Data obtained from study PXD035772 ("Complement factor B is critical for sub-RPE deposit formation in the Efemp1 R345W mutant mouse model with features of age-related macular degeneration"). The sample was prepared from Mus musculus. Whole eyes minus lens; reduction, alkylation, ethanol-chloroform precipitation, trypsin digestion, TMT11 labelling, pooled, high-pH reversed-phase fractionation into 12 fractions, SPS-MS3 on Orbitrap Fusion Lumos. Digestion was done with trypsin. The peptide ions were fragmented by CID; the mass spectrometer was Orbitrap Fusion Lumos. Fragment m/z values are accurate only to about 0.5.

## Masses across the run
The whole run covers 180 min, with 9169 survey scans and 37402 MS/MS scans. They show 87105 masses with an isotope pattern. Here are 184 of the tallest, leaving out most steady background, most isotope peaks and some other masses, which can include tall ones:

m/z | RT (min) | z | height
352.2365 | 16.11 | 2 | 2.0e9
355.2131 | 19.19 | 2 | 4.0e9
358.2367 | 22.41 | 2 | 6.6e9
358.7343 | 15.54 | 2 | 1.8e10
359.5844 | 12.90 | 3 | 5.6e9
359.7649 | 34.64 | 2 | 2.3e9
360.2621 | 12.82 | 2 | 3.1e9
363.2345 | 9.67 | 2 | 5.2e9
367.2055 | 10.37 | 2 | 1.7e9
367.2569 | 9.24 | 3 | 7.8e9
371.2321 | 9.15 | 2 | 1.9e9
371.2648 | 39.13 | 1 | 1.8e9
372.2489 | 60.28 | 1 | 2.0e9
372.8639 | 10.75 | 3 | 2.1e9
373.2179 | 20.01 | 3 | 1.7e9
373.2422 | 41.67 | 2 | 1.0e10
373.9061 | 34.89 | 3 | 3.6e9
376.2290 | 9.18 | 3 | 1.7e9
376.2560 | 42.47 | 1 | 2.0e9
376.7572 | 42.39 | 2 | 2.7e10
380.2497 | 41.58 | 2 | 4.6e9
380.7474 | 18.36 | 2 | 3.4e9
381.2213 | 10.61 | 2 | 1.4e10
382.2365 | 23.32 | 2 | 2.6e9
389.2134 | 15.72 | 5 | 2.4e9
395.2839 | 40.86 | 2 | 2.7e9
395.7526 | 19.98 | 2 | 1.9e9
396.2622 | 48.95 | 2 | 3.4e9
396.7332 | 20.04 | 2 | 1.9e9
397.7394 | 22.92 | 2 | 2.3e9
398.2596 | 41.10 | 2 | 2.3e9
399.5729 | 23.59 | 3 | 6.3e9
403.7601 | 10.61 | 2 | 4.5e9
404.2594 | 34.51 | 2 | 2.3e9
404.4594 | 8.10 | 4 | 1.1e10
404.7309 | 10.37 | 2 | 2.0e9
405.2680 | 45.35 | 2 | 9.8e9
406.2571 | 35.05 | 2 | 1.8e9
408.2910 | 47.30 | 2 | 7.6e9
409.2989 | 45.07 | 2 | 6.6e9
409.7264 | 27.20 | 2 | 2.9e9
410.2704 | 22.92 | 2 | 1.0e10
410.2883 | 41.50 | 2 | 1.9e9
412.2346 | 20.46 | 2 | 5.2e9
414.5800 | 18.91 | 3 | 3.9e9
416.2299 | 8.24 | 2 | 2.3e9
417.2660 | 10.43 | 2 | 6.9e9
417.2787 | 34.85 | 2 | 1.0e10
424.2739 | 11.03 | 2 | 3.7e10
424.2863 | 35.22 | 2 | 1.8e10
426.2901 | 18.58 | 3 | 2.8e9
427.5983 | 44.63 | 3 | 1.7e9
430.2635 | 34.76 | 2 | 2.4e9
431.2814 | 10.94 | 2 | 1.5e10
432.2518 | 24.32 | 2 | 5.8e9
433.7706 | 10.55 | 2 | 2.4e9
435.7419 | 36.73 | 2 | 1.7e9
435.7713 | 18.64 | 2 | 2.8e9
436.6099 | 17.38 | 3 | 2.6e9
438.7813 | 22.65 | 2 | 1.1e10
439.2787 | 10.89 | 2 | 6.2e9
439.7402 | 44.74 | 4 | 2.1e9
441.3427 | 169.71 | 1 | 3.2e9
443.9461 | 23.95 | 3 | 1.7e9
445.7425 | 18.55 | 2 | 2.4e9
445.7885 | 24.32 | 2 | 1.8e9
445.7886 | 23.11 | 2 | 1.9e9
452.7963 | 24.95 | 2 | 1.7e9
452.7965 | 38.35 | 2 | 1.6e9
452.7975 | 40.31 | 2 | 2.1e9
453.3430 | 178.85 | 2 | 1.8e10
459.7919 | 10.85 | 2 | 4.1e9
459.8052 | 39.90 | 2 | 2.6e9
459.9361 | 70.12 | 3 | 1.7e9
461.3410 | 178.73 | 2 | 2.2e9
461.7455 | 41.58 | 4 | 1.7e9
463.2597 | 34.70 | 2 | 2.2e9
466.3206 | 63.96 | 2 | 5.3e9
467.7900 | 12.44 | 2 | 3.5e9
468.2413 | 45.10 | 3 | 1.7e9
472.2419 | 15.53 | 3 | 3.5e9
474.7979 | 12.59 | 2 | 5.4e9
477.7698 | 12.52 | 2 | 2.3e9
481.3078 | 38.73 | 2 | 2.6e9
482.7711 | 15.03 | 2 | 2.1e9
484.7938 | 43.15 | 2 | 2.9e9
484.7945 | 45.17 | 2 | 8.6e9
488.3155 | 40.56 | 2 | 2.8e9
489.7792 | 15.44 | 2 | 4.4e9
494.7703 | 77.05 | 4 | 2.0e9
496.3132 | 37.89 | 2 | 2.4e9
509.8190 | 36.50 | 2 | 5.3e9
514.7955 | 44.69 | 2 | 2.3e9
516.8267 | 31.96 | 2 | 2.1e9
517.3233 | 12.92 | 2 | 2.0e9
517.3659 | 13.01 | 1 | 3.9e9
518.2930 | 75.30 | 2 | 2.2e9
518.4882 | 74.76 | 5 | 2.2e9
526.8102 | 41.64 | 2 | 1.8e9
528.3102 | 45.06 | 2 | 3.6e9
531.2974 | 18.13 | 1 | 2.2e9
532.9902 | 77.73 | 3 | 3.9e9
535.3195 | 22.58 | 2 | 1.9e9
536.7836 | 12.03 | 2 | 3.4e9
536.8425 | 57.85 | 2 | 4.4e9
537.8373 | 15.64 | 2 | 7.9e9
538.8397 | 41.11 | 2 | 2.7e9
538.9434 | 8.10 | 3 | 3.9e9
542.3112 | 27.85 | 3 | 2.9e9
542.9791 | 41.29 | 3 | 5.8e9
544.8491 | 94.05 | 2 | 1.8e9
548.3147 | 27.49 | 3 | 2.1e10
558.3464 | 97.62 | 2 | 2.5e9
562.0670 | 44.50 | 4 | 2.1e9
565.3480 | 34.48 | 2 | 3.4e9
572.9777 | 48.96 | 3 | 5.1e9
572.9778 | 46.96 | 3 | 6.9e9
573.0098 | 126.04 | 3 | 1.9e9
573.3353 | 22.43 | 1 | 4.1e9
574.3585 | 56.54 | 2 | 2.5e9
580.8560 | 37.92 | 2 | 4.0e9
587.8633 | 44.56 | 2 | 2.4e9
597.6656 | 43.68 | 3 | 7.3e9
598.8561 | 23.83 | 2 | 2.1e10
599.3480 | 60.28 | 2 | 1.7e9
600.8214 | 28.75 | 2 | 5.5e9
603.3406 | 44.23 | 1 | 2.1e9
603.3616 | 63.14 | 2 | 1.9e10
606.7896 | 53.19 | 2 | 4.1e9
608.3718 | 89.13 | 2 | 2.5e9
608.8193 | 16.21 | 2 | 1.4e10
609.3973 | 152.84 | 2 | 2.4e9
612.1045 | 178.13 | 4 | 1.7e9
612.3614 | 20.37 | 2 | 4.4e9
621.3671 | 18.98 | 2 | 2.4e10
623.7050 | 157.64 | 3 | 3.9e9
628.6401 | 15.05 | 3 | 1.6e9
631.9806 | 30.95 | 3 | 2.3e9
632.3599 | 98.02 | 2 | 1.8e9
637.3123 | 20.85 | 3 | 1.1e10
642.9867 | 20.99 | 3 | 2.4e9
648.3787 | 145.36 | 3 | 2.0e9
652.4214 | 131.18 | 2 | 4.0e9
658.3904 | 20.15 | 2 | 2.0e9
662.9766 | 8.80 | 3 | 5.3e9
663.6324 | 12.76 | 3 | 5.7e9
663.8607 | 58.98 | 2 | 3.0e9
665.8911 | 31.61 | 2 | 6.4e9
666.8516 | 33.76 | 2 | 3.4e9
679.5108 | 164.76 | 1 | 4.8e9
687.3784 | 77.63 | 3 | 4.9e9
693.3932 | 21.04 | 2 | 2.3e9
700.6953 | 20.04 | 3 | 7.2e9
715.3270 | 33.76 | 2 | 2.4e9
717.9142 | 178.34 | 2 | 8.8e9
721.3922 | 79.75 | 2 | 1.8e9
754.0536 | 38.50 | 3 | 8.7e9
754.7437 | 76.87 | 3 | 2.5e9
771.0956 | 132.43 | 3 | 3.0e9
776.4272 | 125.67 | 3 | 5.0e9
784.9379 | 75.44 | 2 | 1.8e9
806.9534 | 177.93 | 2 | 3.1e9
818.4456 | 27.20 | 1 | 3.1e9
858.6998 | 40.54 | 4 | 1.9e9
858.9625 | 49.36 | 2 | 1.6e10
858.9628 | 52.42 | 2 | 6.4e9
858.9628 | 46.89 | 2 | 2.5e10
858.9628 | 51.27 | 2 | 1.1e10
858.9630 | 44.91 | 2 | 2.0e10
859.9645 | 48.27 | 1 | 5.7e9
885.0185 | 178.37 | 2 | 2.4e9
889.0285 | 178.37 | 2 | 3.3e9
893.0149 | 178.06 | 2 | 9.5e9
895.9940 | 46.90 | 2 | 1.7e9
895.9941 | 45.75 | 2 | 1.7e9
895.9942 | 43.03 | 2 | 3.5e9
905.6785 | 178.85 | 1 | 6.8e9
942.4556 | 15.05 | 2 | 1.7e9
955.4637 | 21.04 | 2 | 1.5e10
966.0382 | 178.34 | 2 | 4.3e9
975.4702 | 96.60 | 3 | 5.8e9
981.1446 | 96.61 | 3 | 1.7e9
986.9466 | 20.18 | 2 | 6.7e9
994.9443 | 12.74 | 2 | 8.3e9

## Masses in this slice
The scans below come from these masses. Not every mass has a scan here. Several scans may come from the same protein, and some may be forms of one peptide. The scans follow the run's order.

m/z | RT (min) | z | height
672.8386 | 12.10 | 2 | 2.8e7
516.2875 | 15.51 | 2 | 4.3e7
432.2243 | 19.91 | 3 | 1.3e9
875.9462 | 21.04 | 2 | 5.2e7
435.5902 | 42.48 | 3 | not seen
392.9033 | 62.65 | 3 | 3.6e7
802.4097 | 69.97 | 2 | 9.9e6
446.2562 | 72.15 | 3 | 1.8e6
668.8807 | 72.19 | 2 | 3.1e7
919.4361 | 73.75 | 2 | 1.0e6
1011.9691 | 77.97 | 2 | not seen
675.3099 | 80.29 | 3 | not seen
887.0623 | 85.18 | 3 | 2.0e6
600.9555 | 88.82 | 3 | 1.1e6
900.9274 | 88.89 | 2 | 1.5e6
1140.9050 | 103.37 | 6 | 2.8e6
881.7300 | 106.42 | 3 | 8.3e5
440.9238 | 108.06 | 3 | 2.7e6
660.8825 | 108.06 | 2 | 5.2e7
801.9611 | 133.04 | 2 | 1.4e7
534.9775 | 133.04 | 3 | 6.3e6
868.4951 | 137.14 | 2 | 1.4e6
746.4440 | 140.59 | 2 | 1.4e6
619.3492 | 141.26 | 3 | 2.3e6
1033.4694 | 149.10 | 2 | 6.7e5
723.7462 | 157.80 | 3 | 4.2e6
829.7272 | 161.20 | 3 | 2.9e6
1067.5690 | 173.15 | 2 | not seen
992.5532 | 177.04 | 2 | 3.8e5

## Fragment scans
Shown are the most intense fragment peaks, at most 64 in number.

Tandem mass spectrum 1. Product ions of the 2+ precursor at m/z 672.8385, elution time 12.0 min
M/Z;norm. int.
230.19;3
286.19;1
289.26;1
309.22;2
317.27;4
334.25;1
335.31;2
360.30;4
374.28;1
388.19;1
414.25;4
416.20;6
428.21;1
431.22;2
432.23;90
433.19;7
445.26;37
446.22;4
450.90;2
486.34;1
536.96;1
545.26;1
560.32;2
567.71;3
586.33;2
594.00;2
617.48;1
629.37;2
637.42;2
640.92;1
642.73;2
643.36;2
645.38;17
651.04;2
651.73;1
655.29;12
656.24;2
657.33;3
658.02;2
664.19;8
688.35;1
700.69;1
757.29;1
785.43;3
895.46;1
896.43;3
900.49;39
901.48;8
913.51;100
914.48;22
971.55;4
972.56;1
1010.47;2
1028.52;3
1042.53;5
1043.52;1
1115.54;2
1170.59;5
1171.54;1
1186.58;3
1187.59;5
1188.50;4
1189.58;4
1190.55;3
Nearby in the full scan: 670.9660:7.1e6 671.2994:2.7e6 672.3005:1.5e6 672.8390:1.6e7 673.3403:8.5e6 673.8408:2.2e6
Ions assigned: 317.27 = b(1), 374.28 = y(3), 414.25 = b(2)-H2O, 432.23 = b(2), 433.19 = b(2) M+1, 445.26 = y(4), 446.22 = y(4) M+1, 629.37 = a(4), 657.33 = b(4), 664.19 = prec-H2O^2, 785.43 = b(5), 896.43 = y(8)-NH3, 900.49 = b(6), 901.48 = b(6) M+1, 913.51 = y(8), 914.48 = y(8) M+1, 971.55 = b(7), 972.56 = b(7) M+1, 1010.47 = y(9)-H2O, 1028.52 = y(9), 1042.53 = b(8), 1043.52 = b(8) M+1, 1170.59 = b(9), 1171.54 = b(9) M+1
Assignment: (+229.16)-SDPQQDAAQR - near certain, 99%
From: Calcium-binding protein 4 (Cabp4, Q8VHC5)

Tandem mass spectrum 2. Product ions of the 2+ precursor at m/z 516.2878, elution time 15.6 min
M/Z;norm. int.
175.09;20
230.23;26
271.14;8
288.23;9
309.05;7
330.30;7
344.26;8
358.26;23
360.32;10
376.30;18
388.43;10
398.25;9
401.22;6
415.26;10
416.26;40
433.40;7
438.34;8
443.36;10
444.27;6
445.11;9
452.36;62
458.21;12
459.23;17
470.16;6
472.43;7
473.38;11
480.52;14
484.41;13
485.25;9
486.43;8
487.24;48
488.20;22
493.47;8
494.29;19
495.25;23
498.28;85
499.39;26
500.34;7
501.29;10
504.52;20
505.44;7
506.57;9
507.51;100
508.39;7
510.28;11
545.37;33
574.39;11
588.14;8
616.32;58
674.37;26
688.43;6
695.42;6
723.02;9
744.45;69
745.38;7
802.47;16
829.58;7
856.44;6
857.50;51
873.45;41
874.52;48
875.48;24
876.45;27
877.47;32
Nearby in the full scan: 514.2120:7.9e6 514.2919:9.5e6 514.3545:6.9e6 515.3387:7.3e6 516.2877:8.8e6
Ions assigned: 175.09 = y(1), 330.30 = a(1), 358.26 = b(1), 416.26 = y(4), 459.23 = a(2), 470.16 = b(2)-NH3, 487.24 = b(2), 507.51 = prec-H2O^2, 545.37 = y(5), 616.32 = b(3), 674.37 = y(6), 857.50 = b(6)
Assignment: (+229.16)-QEEAAVR - toss-up, 60% or something else - toss-up, 40%

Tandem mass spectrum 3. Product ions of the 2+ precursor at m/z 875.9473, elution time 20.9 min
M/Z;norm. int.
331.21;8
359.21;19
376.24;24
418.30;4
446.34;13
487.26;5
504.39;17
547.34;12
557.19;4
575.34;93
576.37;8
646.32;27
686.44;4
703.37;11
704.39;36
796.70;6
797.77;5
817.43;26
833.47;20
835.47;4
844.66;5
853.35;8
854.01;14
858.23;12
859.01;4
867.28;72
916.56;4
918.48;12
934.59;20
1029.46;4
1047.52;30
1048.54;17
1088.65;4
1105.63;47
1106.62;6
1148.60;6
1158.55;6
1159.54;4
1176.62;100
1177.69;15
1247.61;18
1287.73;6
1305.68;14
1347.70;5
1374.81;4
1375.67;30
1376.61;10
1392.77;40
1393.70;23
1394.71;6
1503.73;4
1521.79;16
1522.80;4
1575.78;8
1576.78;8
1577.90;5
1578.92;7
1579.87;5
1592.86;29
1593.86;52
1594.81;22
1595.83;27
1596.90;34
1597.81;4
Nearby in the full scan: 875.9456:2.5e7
Ions assigned: 331.21 = a(1), 359.21 = b(1), 376.24 = y(1), 418.30 = a(2), 446.34 = b(2), 487.26 = y(2)-NH3, 504.39 = y(2), 547.34 = a(3), 557.19 = b(3)-H2O, 575.34 = b(3) or y(3), 646.32 = b(4), 686.44 = y(4)-H2O, 703.37 = b(5), 704.39 = y(4), 817.43 = b(6), 833.47 = y(5), 867.28 = prec-H2O^2, 916.56 = y(6)-H2O, 918.48 = b(7), 934.59 = y(6), 1029.46 = b(8)-H2O, 1047.52 = b(8), 1048.54 = y(7), 1088.65 = y(8)-NH3, 1105.63 = y(8), 1106.62 = y(8) M+1, 1148.60 = a(9), 1176.62 = y(9), 1177.69 = y(9) M+1, 1247.61 = b(10), 1287.73 = y(10)-H2O, 1305.68 = y(10), 1347.70 = a(11), 1374.81 = y(11)-H2O, 1375.67 = b(11), 1376.61 = b(11) M+1, 1392.77 = y(11), 1393.70 = y(11) M+1
Assignment: (+229.16)-ESEAGNTEEAQK(+229.16) - near certain, 99%
From: Protein FAM114A2 (Fam114a2, Q8VE88)

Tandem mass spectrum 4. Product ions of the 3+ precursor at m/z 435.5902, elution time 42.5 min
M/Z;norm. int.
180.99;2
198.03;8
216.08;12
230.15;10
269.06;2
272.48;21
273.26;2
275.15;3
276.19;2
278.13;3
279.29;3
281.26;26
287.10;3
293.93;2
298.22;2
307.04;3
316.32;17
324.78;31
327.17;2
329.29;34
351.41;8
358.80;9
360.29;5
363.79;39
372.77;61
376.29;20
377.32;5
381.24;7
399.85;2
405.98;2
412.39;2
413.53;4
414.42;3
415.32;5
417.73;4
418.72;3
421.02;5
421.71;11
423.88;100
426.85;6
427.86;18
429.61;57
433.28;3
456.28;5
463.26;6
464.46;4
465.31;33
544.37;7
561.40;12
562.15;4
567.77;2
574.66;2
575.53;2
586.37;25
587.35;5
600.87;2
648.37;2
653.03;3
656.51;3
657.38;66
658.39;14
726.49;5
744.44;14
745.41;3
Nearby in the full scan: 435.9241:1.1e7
Ions assigned: 281.26 = y(3)^2, 324.78 = y(4)^2, 329.29 = b(5)^2, 351.41 = y(5)-H2O^2, 360.29 = y(5)^2, 363.79 = b(6)-H2O^2, 372.77 = b(6)^2, 376.29 = y(1), 377.32 = y(1) M+1, 427.86 = b(7)-H2O^2, 429.61 = prec-H2O^3, 433.28 = y(2), 465.31 = b(8)^2, 544.37 = y(3)-NH3, 561.40 = y(3), 586.37 = b(4), 587.35 = b(4) M+1, 648.37 = y(4), 657.38 = b(5), 658.39 = b(5) M+1, 744.44 = b(6), 745.41 = b(6) M+1
Assignment: (+229.16)-IDGAASQGK(+229.16) - near certain, 98%
From: GTP-binding protein Rheb (Rheb, Q921J2)

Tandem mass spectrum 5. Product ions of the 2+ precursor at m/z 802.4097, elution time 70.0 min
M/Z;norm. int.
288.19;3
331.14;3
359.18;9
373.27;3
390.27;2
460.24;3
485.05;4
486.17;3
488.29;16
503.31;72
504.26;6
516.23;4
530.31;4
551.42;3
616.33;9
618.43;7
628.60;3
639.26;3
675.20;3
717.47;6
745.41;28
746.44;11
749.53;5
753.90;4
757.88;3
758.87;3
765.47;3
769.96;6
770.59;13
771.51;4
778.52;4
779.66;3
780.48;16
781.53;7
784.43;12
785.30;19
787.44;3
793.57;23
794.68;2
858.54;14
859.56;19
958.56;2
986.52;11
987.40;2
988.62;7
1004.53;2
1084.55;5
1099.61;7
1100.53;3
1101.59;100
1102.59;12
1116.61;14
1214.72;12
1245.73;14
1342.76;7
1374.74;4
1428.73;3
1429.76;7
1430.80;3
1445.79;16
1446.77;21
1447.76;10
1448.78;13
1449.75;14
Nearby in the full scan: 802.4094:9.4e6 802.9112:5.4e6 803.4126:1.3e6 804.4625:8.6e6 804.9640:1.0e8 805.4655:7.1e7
Ions assigned: 359.18 = b(1), 373.27 = y(3)-NH3, 390.27 = y(3), 460.24 = a(2), 488.29 = b(2), 503.31 = y(4), 504.26 = y(4) M+1, 616.33 = b(3), 618.43 = y(5), 717.47 = a(4), 745.41 = b(4), 746.44 = y(6), 793.57 = prec-H2O^2, 858.54 = b(5), 859.56 = y(7), 958.56 = a(6), 986.52 = b(6), 987.40 = b(6) M+1, 988.62 = y(8), 1084.55 = b(7)-NH3, 1099.61 = y(9)-NH3, 1100.53 = y(9)-NH3 M+1, 1101.59 = b(7), 1102.59 = b(7) M+1, 1116.61 = y(9), 1214.72 = b(8), 1245.73 = y(10), 1342.76 = b(9), 1429.76 = b(10), 1430.80 = b(10) M+1
Assignment: (+229.16)-EEQELQDIQSR - near certain, 99%
From: Neuronal membrane glycoprotein M6-b (Gpm6b, P35803)

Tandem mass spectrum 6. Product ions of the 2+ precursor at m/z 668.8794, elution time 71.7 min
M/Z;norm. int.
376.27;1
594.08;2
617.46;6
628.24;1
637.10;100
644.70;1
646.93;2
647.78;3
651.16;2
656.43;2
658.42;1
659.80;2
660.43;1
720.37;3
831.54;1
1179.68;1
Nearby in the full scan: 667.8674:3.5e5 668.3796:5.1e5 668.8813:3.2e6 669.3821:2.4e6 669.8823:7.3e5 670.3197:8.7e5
Ions assigned: 376.27 = y(1), 617.46 = y(3), 720.37 = b(4)
Assignment: (+229.16)-M(+15.99)EVDQLK(+229.16) - very likely, 90%
From: Guanine nucleotide-binding protein G(T) subunit gamma-T1 (Gngt1, Q61012)

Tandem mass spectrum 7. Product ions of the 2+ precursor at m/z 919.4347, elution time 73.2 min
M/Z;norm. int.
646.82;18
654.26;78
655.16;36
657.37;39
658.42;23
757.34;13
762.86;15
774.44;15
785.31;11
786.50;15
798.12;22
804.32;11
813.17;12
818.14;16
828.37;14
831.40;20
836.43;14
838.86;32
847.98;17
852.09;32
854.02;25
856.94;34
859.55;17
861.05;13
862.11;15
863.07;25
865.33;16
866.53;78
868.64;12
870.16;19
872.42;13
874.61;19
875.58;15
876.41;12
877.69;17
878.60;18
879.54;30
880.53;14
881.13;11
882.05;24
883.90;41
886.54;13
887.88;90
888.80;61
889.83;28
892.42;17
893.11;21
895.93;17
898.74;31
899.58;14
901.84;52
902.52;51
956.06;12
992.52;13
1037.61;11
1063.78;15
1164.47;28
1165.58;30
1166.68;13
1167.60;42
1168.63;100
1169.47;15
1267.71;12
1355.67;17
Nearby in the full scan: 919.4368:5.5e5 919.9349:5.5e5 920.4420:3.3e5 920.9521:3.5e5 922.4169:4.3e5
Ions assigned: none made
Assignment: unknown

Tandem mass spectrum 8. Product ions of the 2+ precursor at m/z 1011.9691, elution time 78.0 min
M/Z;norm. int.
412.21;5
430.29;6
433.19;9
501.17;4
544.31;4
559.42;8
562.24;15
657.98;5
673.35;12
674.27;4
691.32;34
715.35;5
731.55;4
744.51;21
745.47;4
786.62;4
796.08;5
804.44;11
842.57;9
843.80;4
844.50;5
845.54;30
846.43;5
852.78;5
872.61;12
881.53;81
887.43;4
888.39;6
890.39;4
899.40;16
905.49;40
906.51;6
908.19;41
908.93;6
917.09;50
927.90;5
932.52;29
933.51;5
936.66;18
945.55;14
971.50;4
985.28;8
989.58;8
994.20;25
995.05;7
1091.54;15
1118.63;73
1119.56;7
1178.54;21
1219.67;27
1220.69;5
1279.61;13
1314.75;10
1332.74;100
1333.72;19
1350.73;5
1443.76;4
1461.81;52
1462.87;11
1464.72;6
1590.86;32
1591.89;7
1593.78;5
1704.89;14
Ions assigned: 412.21 = b(2)-H2O, 430.29 = b(2), 433.19 = y(5), 544.31 = y(6)-H2O, 559.42 = b(3), 562.24 = y(6), 673.35 = b(4) or y(7)-H2O, 691.32 = y(7), 744.51 = b(5), 745.47 = b(5) M+1, 804.44 = y(8), 845.54 = b(6), 846.43 = b(6) M+1, 887.43 = y(9)-H2O, 888.39 = y(9)-NH3, 905.49 = y(9), 906.51 = y(9) M+1, 932.52 = b(7), 933.51 = b(7) M+1, 971.50 = b(8)-H2O, 989.58 = b(8), 1091.54 = y(11), 1118.63 = b(9), 1119.56 = b(9) M+1, 1178.54 = y(12), 1219.67 = b(10), 1220.69 = b(10) M+1, 1279.61 = y(13), 1314.75 = b(11)-H2O, 1332.74 = b(11), 1333.72 = b(11) M+1, 1350.73 = y(14), 1443.76 = b(12)-H2O, 1461.81 = b(12), 1462.87 = b(12) M+1, 1464.72 = y(15), 1590.86 = b(13), 1591.89 = b(13) M+1, 1593.78 = y(16), 1704.89 = b(14)
Assignment: (+229.16)-TVENATSGETLEENGAGD - near certain, 99%
From: Proliferation-associated protein 2G4 (Pa2g4, P50580)

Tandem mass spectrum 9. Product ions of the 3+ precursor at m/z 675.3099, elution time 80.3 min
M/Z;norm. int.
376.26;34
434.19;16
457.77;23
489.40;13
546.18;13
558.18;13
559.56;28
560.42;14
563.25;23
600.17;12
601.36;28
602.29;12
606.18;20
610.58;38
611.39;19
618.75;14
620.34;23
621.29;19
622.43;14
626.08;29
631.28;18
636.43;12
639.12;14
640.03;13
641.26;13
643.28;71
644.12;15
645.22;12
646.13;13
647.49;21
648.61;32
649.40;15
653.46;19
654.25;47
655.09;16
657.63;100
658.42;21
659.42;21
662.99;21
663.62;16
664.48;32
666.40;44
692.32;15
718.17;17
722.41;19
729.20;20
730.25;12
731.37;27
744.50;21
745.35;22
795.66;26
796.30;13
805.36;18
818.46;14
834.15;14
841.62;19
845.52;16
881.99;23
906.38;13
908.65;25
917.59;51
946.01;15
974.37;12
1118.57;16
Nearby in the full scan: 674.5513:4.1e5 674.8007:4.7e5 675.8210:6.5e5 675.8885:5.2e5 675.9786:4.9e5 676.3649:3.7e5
Compared with scan 8, the neutral mass is about 0.98 Da heavier. Shared peaks include that scan's b(5), b(6) and b(9).
Ions assigned: 434.19 = y(5), 563.25 = y(6), 610.58 = b(10)^2, 692.32 = y(7), 731.37 = b(12)^2, 744.50 = b(5), 796.30 = b(13)^2, 805.36 = y(8), 845.52 = b(6), 881.99 = b(15)^2, 906.38 = y(9), 917.59 = b(16)^2, 946.01 = b(17)^2, 1118.57 = b(9)
Assignment: (+229.16)-TVENATSGETLEEN(+0.98)GAGD - very likely, 85% or something else - long shot, 15%
From: Proliferation-associated protein 2G4 (Pa2g4, P50580)

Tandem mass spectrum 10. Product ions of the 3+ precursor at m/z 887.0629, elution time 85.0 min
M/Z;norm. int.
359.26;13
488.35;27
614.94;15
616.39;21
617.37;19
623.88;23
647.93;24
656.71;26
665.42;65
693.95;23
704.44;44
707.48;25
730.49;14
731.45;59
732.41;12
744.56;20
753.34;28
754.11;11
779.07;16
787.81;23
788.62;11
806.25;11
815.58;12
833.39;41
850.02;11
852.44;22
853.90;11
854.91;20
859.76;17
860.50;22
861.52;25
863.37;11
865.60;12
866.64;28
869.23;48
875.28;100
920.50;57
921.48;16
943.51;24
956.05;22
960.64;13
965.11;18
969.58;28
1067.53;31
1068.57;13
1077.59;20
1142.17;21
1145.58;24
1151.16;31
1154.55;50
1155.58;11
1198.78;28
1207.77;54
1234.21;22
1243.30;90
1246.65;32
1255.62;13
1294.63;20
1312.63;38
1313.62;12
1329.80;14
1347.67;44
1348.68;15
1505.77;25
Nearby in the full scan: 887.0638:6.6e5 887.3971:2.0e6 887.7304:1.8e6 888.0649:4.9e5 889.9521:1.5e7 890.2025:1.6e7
Ions assigned: 359.26 = y(3), 488.35 = y(4), 616.39 = b(4), 617.37 = y(5), 647.93 = y(12)-H2O^2, 656.71 = y(12)^2, 665.42 = b(11)-H2O^2, 693.95 = b(12)-H2O^2, 704.44 = y(6), 707.48 = y(13)^2, 731.45 = b(5), 732.41 = b(5) M+1, 744.56 = b(13)-H2O^2, 753.34 = b(13)^2, 815.58 = y(15)^2, 833.39 = y(7), 850.02 = y(16)-H2O^2, 861.52 = b(15)-H2O^2, 920.50 = y(8), 921.48 = y(8) M+1, 943.51 = b(7), 956.05 = y(18)-H2O^2, 965.11 = y(18)^2, 969.58 = b(17)-H2O^2, 1067.53 = y(9), 1068.57 = y(9) M+1, 1077.59 = b(19)-H2O^2, 1142.17 = b(20)-H2O^2, 1145.58 = b(9), 1151.16 = b(20)^2, 1154.55 = y(10), 1155.58 = y(10) M+1, 1198.78 = b(21)-H2O^2, 1207.77 = b(21)^2, 1234.21 = b(22)-H2O^2, 1243.30 = b(22)^2, 1246.65 = b(10), 1255.62 = y(11), 1294.63 = y(12)-H2O, 1312.63 = y(12), 1313.62 = y(12) M+1, 1347.67 = b(11), 1348.68 = b(11) M+1, 1505.77 = b(13)
Assignment: (+229.16)-SLGEDPDSDTTGTSM(+15.99)SESEELAR - near certain, 99%
From: Opioid growth factor receptor (Ogfr, Q99PG2)

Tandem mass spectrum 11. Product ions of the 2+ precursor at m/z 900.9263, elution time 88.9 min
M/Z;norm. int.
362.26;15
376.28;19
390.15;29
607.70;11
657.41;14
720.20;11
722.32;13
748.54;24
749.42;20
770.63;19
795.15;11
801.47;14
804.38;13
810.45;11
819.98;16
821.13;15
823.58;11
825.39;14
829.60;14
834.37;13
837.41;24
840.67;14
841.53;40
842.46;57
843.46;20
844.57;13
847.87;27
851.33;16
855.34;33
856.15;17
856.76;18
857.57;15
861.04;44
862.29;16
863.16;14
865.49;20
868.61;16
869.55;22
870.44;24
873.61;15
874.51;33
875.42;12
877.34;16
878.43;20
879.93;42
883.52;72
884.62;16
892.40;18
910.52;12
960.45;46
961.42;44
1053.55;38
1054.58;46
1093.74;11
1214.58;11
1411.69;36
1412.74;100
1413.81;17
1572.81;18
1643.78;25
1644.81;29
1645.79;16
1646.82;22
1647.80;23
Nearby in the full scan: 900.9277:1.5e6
Ions assigned: 362.26 = a(1), 376.28 = y(1), 390.15 = b(1), 841.53 = y(5), 960.45 = b(6), 1053.55 = y(7), 1411.69 = y(10)
Assignment: (+229.16)-C(+57.02)PTC(+57.02)PDAC(+57.02)SFK(+229.16) - near certain, 99%
From: Integrin beta-3 (Itgb3, O54890)

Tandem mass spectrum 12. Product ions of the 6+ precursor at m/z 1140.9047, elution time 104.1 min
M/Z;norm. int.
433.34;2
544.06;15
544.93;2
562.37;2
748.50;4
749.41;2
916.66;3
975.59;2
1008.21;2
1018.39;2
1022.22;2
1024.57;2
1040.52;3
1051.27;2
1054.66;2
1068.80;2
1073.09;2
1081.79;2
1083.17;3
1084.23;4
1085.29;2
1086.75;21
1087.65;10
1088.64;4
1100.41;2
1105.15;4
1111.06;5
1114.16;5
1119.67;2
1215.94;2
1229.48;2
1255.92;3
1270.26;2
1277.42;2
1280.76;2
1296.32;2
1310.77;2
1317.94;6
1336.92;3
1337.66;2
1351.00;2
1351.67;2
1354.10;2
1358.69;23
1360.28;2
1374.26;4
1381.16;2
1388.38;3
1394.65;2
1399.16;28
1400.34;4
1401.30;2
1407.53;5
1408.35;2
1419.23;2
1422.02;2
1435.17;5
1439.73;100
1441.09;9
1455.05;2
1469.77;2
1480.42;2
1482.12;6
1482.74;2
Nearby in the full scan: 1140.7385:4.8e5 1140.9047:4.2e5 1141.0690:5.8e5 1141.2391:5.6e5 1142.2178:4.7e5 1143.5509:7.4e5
Ions assigned: none made
Assignment: unidentified

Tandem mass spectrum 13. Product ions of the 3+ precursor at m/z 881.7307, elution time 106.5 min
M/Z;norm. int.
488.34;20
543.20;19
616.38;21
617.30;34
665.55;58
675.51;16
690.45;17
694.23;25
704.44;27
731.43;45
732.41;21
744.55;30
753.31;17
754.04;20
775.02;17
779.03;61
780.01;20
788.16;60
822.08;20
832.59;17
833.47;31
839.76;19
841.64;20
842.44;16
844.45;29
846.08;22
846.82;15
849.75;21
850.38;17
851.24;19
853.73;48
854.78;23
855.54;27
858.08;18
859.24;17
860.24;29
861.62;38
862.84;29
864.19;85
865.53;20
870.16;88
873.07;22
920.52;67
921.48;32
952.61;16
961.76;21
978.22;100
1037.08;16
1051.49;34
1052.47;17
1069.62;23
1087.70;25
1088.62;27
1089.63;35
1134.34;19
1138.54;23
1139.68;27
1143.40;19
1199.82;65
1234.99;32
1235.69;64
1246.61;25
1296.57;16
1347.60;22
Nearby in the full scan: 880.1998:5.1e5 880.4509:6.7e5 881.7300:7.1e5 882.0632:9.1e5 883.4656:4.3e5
Compared with scan 10, this peptide measures about 16.00 Da lighter. Recurring here: that scan's b(10), b(11), b(13)^2, y(4), y(5), y(6), y(7) and y(8). Shifted by that mass, divided by the ion's charge: that scan's b(21)^2 to 1199.82, b(22)^2 to 1234.99, y(9) to 1051.49, y(10) to 1138.54, y(12) to 1296.57.
Ions assigned: 488.34 = y(4), 616.38 = b(4), 617.30 = y(5), 665.55 = b(11)-H2O^2, 704.44 = y(6), 731.43 = b(5), 732.41 = b(5) M+1, 744.55 = b(13)-H2O^2, 753.31 = b(13)^2, 788.16 = b(14)-H2O^2, 833.47 = y(7), 851.24 = y(16)^2, 920.52 = y(8), 921.48 = y(8) M+1, 1051.49 = y(9), 1052.47 = y(9) M+1, 1069.62 = b(19)-H2O^2, 1138.54 = y(10), 1199.82 = b(21)^2, 1234.99 = b(22)^2, 1246.61 = b(10), 1296.57 = y(12), 1347.60 = b(11)
Assignment: (+229.16)-SLGEDPDSDTTGTSMSESEELAR - near certain, 99%
From: Opioid growth factor receptor (Ogfr, Q99PG2)

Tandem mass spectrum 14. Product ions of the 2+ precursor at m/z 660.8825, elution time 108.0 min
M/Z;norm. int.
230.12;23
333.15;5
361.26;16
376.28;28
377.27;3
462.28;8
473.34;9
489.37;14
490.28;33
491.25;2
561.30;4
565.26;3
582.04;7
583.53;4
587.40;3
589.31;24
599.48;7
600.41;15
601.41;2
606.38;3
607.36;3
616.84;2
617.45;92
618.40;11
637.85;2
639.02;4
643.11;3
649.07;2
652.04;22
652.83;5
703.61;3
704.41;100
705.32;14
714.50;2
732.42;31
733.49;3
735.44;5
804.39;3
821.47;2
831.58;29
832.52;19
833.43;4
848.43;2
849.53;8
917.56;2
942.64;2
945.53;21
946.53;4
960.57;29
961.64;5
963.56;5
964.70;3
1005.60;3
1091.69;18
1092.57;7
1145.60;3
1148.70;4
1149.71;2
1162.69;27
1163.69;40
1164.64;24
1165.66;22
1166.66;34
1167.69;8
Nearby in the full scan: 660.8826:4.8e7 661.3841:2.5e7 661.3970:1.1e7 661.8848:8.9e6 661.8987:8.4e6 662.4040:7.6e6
Relative to scan 6, the neutral mass is about 15.99 Da lighter. The peaks in common include that scan's y(1) and y(3). Moved by the same mass: that scan's b(4) to 704.41.
Ions assigned: 333.15 = a(1), 361.26 = b(1), 376.28 = y(1), 377.27 = y(1) M+1, 462.28 = a(2), 489.37 = y(2), 490.28 = b(2), 491.25 = b(2) M+1, 561.30 = a(3), 589.31 = b(3), 599.48 = y(3)-H2O, 600.41 = y(3)-NH3, 601.41 = y(3)-NH3 M+1, 617.45 = y(3), 618.40 = y(3) M+1, 652.04 = prec-H2O^2, 704.41 = b(4), 705.32 = b(4) M+1, 714.50 = y(4)-H2O, 732.42 = y(4), 733.49 = y(4) M+1, 831.58 = y(5), 917.56 = a(6), 942.64 = y(6)-H2O, 945.53 = b(6), 946.53 = b(6) M+1, 960.57 = y(6), 961.64 = y(6) M+1
Assignment: (+229.16)-MEVDQLK(+229.16) - near certain, 99%
From: Guanine nucleotide-binding protein G(T) subunit gamma-T1 (Gngt1, Q61012)

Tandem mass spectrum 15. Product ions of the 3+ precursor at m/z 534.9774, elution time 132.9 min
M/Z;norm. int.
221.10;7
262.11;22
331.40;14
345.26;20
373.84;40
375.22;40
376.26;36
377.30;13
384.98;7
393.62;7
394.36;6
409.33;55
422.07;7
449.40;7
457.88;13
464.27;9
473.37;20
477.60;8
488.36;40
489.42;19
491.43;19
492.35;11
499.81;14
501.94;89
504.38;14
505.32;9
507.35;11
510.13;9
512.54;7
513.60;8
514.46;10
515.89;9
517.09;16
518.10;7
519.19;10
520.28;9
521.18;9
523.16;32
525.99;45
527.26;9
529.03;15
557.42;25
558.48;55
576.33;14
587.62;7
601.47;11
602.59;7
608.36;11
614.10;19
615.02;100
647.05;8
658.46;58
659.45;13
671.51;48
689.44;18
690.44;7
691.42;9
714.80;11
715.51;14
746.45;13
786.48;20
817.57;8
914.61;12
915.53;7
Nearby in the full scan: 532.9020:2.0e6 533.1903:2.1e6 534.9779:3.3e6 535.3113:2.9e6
Ions assigned: 262.11 = y(2), 373.84 = b(6)^2, 375.22 = y(3), 384.98 = y(7)-H2O^2, 409.33 = b(7)^2, 457.88 = y(9)^2, 464.27 = b(8)-H2O^2, 473.37 = b(8)^2, 488.36 = y(4), 501.94 = b(9)^2, 514.46 = y(10)^2, 529.03 = prec-H2O^3, 558.48 = b(10)^2, 576.33 = b(4), 601.47 = y(5), 615.02 = b(11)^2, 658.46 = y(6), 659.45 = y(6) M+1, 671.51 = b(12)^2, 689.44 = b(5), 690.44 = b(5) M+1, 746.45 = b(6), 786.48 = y(7), 817.57 = b(7), 914.61 = y(9), 915.53 = y(9) M+1
Assignment: (+229.16)-AAM(+15.99)GLGAQGLILSR - near certain, 99%
From: 2-hydroxyacyl-CoA lyase 2 (Ilvbl, Q8BU33)

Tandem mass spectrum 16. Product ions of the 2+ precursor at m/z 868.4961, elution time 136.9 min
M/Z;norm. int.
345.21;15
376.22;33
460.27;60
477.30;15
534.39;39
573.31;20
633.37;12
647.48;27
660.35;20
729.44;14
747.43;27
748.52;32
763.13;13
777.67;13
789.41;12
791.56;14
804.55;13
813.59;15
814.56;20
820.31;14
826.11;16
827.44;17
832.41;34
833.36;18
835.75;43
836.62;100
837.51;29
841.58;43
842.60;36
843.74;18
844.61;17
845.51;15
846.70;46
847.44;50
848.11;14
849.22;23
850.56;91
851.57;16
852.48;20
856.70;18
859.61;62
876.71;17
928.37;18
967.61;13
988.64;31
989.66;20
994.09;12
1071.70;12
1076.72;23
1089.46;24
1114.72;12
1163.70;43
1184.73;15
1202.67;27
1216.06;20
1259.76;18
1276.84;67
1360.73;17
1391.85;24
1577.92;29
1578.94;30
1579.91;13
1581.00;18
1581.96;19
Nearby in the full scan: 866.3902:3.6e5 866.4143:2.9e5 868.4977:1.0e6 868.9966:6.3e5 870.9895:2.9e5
Ions assigned: 345.21 = b(1), 376.22 = y(1), 460.27 = b(2), 477.30 = y(2), 534.39 = y(3), 573.31 = b(3), 647.48 = y(4), 660.35 = b(4), 729.44 = b(5)-H2O, 747.43 = b(5), 748.52 = y(5), 859.61 = prec-H2O^2, 876.71 = y(6), 988.64 = b(7), 989.66 = y(7), 1076.72 = y(8), 1089.46 = b(8), 1163.70 = y(9), 1184.73 = b(9)-H2O, 1202.67 = b(9), 1259.76 = b(10), 1276.84 = y(10), 1360.73 = b(11), 1391.85 = y(11)
Assignment: (+229.16)-DDLSSIQTLGTK(+229.16) - near certain, 99%
From: Integrin beta-3 (Itgb3, O54890)

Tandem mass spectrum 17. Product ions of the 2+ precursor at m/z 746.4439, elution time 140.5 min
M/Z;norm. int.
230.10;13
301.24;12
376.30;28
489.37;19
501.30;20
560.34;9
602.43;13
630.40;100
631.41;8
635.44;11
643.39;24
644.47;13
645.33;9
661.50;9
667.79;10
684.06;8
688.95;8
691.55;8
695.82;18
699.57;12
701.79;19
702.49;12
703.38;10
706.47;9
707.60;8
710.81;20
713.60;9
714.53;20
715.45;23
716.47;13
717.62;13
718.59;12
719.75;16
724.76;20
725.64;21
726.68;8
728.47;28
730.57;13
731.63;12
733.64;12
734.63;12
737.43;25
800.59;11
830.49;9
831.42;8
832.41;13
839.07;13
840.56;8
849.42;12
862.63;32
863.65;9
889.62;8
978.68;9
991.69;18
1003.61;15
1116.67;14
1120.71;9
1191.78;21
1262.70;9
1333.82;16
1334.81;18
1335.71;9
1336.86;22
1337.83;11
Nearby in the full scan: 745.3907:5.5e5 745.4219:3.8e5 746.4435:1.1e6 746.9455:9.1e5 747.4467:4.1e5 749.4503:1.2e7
Ions assigned: 301.24 = b(1), 376.30 = y(1), 489.37 = y(2), 501.30 = b(3), 602.43 = a(4), 630.40 = b(4), 631.41 = b(4) M+1, 635.44 = y(3)-NH3, 715.45 = a(5), 737.43 = prec-H2O^2, 840.56 = b(6), 862.63 = y(5), 863.65 = y(5) M+1, 991.69 = y(6), 1003.61 = b(7), 1116.67 = b(8), 1120.71 = y(7), 1191.78 = y(8)
Assignment: (+229.16)-AAEELPYLK(+229.16) - near certain, 99%
From: 6-phosphofructo-2-kinase/fructose-2,6-bisphosphatase 4 (Pfkfb4, Q6DTY7)

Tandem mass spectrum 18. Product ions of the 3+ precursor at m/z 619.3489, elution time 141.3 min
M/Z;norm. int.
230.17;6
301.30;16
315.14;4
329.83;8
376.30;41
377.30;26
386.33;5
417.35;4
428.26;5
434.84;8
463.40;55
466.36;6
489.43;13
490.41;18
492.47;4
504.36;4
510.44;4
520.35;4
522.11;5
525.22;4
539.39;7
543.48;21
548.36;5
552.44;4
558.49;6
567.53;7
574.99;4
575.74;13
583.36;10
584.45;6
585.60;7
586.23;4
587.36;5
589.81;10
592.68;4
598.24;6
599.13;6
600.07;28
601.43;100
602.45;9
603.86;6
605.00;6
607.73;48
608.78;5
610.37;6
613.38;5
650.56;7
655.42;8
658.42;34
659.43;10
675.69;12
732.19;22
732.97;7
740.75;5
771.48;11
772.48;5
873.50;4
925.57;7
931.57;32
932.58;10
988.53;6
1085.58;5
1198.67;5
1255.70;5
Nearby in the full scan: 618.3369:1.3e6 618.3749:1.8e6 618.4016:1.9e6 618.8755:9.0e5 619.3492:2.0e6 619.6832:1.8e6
Ions assigned: 301.30 = y(3)^2, 329.83 = y(4)^2 or b(4)^2, 376.30 = y(1), 463.40 = y(7)^2, 466.36 = b(6)^2, 504.36 = y(2), 543.48 = y(8)^2 or b(8)^2, 583.36 = y(3)-H2O, 587.36 = b(3), 600.07 = y(9)^2 or b(9)^2, 601.43 = y(3), 602.45 = y(3) M+1, 658.42 = y(4) or b(4), 732.19 = b(12)-H2O^2, 771.48 = y(5) or b(5), 925.57 = y(7), 931.57 = b(6), 932.58 = b(6) M+1, 1255.70 = b(10)
Assignment: (+229.16)-EDLALC(+57.02)PGLGPQK(+229.16) - near certain, 99%
From: DNA excision repair protein ERCC-1 (Ercc1, P07903)

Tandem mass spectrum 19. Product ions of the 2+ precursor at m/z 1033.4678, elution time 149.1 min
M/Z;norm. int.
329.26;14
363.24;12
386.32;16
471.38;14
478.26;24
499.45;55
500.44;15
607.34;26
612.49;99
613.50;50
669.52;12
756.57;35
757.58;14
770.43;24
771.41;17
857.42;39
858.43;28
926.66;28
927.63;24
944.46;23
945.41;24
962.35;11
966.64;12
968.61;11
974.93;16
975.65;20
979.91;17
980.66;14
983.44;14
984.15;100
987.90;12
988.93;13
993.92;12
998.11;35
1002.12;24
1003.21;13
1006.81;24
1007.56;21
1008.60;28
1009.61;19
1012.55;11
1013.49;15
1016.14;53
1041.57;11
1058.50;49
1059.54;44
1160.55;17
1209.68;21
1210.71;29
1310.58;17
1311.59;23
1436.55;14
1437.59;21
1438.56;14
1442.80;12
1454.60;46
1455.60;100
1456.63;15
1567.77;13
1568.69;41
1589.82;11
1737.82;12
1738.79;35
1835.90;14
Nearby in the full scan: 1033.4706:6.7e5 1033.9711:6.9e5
Ions assigned: 329.26 = b(1), 363.24 = y(3), 386.32 = b(2), 471.38 = a(3), 478.26 = y(4), 499.45 = b(3), 500.44 = b(3) M+1, 607.34 = y(5), 612.49 = b(4), 613.50 = b(4) M+1, 669.52 = b(5), 756.57 = b(6), 757.58 = b(6) M+1, 770.43 = y(6), 857.42 = y(7), 944.46 = y(8), 1008.60 = b(8), 1009.61 = b(8) M+1, 1041.57 = y(9)-NH3, 1058.50 = y(9), 1209.68 = b(10), 1310.58 = y(11), 1436.55 = y(13)-H2O, 1437.59 = y(13)-NH3, 1438.56 = y(13)-NH3 M+1, 1442.80 = b(12)-NH3, 1454.60 = y(13), 1567.77 = y(14), 1737.82 = y(16)
Assignment: (+229.16)-VGLIGSC(+47.98)TNSSYEDMGR - very likely, 90%
From: Aconitate hydratase, mitochondrial (Aco2, Q99KI0)

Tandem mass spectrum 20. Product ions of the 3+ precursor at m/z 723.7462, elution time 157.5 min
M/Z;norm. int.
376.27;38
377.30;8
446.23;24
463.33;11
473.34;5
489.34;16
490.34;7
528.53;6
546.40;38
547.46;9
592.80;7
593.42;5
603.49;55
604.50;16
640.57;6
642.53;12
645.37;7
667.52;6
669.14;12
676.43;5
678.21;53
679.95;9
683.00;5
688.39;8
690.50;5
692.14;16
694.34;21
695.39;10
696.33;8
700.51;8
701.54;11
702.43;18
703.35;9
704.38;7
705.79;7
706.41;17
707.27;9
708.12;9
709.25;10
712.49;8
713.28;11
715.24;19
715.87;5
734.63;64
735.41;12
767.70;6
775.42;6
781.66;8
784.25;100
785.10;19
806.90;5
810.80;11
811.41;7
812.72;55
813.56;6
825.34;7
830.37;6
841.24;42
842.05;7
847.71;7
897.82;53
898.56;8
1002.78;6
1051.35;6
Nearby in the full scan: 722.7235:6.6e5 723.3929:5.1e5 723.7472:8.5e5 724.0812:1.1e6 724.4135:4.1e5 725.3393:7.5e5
Ions assigned: 376.27 = y(1), 377.30 = y(1) M+1, 473.34 = b(2), 489.34 = y(2), 490.34 = y(2) M+1, 546.40 = y(3), 547.46 = y(3) M+1, 592.80 = b(10)^2, 603.49 = y(4), 604.50 = y(4) M+1, 642.53 = b(11)^2, 645.37 = b(4), 678.21 = b(12)^2, 702.43 = y(5), 703.35 = y(5) M+1, 734.63 = b(13)^2, 784.25 = b(14)^2, 812.72 = b(15)^2, 830.37 = b(6), 841.24 = b(16)^2, 897.82 = b(17)^2
Assignment: (+229.16)-ENTAQGPGAEVALVGGLK(+229.16) - near certain, 99%
From: Protein angel homolog 2 (Angel2, Q8K1C0)

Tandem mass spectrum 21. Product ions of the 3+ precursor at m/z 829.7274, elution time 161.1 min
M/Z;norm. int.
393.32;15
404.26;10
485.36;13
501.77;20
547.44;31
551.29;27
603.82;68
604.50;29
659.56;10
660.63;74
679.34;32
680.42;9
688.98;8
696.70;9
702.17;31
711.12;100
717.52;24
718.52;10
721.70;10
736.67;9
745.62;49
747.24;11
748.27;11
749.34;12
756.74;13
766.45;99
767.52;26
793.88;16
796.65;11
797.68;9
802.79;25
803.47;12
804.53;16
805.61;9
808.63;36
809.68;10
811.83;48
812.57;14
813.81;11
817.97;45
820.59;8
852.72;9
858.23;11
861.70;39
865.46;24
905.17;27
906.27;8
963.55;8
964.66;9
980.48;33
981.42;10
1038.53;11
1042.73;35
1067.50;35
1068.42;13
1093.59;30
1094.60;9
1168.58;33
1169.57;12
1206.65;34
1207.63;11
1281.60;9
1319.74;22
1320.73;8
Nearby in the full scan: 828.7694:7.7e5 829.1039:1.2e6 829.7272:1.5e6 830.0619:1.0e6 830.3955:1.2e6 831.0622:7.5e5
Ions assigned: 393.32 = b(1), 404.26 = y(3), 551.29 = y(4), 660.63 = b(9)^2, 679.34 = y(5), 680.42 = y(5) M+1, 702.17 = b(10)-H2O^2, 711.12 = b(10)^2, 717.52 = b(4), 718.52 = b(4) M+1, 745.62 = b(11)-H2O^2, 749.34 = y(6)-NH3, 766.45 = y(6), 767.52 = y(6) M+1, 804.53 = b(5), 805.61 = b(5) M+1, 811.83 = b(12)^2, 852.72 = b(13)-H2O^2, 861.70 = b(13)^2, 865.46 = y(7), 905.17 = b(14)^2, 964.66 = b(6), 980.48 = y(8), 981.42 = y(8) M+1, 1042.73 = b(16)^2, 1067.50 = y(9), 1068.42 = y(9) M+1, 1093.59 = b(7), 1094.60 = b(7) M+1, 1168.58 = y(10), 1169.57 = y(10) M+1, 1206.65 = b(8), 1207.63 = b(8) M+1, 1281.60 = y(11), 1319.74 = b(9), 1320.73 = b(9) M+1
Assignment: (+229.16)-YPNISC(+57.02)ELLTSDVSQM(+15.99)NDR - near certain, 99%
From: Serine/threonine-protein phosphatase 6 regulatory subunit 3 (Ppp6r3, Q922D4)

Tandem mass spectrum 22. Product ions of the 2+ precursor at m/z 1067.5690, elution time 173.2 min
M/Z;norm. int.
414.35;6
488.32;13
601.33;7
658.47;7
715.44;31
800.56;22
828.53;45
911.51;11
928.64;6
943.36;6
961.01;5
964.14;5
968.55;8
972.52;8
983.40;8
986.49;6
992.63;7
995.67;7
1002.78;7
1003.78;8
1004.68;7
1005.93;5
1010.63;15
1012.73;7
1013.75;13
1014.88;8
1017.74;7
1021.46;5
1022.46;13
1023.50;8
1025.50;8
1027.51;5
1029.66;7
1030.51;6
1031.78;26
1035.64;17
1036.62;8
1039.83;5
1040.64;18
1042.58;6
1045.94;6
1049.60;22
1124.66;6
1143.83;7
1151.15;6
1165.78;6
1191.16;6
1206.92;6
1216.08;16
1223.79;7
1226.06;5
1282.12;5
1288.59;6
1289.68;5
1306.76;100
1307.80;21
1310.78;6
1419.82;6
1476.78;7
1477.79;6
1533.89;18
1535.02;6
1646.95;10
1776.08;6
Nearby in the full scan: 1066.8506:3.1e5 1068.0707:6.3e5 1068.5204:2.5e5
Ions assigned: 488.32 = b(2), 601.33 = b(3), 658.47 = b(4), 715.44 = b(5), 800.56 = a(6), 828.53 = b(6), 911.51 = y(9), 968.55 = a(8), 992.63 = y(10)-H2O, 1010.63 = y(10), 1124.66 = b(9), 1223.79 = b(10), 1306.76 = y(13), 1307.80 = y(13) M+1, 1310.78 = b(11), 1419.82 = y(14), 1476.78 = y(15), 1477.79 = y(15) M+1, 1533.89 = y(16), 1535.02 = y(16) M+1, 1646.95 = y(17), 1776.08 = y(18)
Assignment: (+229.16)-EELGGIPAQVSGASFSSLR - near certain, 99%
From: Tapasin-related protein (Tapbpl, Q8VD31)

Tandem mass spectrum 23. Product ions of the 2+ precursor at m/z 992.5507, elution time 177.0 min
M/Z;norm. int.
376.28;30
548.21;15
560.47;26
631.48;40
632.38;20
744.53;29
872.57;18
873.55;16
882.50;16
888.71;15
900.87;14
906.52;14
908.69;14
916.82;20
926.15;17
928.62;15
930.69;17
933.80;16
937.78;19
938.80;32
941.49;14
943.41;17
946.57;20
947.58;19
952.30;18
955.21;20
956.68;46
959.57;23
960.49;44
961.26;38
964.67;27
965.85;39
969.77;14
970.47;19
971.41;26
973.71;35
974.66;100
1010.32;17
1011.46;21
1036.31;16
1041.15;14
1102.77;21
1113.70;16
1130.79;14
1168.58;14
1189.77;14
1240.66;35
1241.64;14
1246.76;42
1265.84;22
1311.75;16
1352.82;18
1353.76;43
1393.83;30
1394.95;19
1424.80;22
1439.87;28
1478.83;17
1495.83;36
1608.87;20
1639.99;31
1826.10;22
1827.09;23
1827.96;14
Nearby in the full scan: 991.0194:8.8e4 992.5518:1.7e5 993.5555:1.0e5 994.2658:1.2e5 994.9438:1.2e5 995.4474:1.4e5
Ions assigned: 376.28 = y(1), 560.47 = y(3), 631.48 = y(4), 632.38 = b(4), 744.53 = y(5), 872.57 = y(6), 882.50 = b(6), 956.68 = y(7)-NH3, 973.71 = y(7), 1011.46 = b(7), 1102.77 = y(8), 1240.66 = b(9), 1241.64 = b(9) M+1, 1265.84 = y(9), 1352.82 = y(10), 1353.76 = b(10), 1424.80 = b(11), 1439.87 = y(11), 1478.83 = b(12)-NH3, 1495.83 = b(12), 1608.87 = b(13), 1639.99 = y(13)
Assignment: (+229.16)-DSISSYETQIAALK(+229.16) - near certain, 99%
From: Rab GTPase-binding effector protein 2 (Rabep2, Q91WG2)

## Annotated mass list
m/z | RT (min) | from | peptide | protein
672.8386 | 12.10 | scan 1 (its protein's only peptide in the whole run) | (+229.16)-SDPQQDAAQR | Cabp4 (rests on one peptide)
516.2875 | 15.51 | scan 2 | (+229.16)-QEEAAVR (uncertain) | -
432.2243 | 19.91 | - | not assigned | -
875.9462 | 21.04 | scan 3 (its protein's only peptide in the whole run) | (+229.16)-ESEAGNTEEAQK(+229.16) | Fam114a2 (rests on one peptide)
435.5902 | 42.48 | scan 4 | (+229.16)-IDGAASQGK(+229.16) | Rheb
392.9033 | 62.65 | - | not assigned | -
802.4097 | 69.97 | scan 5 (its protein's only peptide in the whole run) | (+229.16)-EEQELQDIQSR | Gpm6b (rests on one peptide)
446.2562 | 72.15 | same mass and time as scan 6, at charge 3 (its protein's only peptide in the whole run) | (+229.16)-M(+15.99)EVDQLK(+229.16) | Gngt1 (rests on one peptide)
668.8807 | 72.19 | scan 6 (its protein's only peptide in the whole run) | (+229.16)-M(+15.99)EVDQLK(+229.16) | Gngt1 (rests on one peptide)
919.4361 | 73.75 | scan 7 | not assigned | -
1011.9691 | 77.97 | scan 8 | (+229.16)-TVENATSGETLEENGAGD | Pa2g4
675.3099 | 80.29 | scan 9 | (+229.16)-TVENATSGETLEEN(+0.98)GAGD | Pa2g4
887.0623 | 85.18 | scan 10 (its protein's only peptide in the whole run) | (+229.16)-SLGEDPDSDTTGTSM(+15.99)SESEELAR | Ogfr (rests on one peptide)
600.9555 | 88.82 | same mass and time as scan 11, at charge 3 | (+229.16)-C(+57.02)PTC(+57.02)PDAC(+57.02)SFK(+229.16) | Itgb3
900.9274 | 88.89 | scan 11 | (+229.16)-C(+57.02)PTC(+57.02)PDAC(+57.02)SFK(+229.16) | Itgb3
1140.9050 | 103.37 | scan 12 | not assigned | -
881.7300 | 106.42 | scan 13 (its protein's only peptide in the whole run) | (+229.16)-SLGEDPDSDTTGTSMSESEELAR | Ogfr (rests on one peptide)
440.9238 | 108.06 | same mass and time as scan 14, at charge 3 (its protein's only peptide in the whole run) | (+229.16)-MEVDQLK(+229.16) | Gngt1 (rests on one peptide)
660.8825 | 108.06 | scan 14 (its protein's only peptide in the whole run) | (+229.16)-MEVDQLK(+229.16) | Gngt1 (rests on one peptide)
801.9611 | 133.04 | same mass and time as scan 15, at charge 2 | (+229.16)-AAM(+15.99)GLGAQGLILSR | Ilvbl
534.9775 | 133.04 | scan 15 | (+229.16)-AAM(+15.99)GLGAQGLILSR | Ilvbl
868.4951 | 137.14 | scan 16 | (+229.16)-DDLSSIQTLGTK(+229.16) | Itgb3
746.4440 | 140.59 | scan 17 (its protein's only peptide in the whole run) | (+229.16)-AAEELPYLK(+229.16) | Pfkfb4 (rests on one peptide)
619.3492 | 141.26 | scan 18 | (+229.16)-EDLALC(+57.02)PGLGPQK(+229.16) | Ercc1
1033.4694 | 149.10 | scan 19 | (+229.16)-VGLIGSC(+47.98)TNSSYEDMGR | Aco2
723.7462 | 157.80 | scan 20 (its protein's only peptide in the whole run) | (+229.16)-ENTAQGPGAEVALVGGLK(+229.16) | Angel2 (rests on one peptide)
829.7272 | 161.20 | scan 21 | (+229.16)-YPNISC(+57.02)ELLTSDVSQM(+15.99)NDR | Ppp6r3
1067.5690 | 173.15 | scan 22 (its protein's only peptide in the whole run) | (+229.16)-EELGGIPAQVSGASFSSLR | Tapbpl (rests on one peptide)
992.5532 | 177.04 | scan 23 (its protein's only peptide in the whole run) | (+229.16)-DSISSYETQIAALK(+229.16) | Rabep2 (rests on one peptide)

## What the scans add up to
- Scans 11 and 16: 2 peptides of Integrin beta-3 (Itgb3, O54890). These scans cover residues 151-162 and 626-636 of its 787 residues.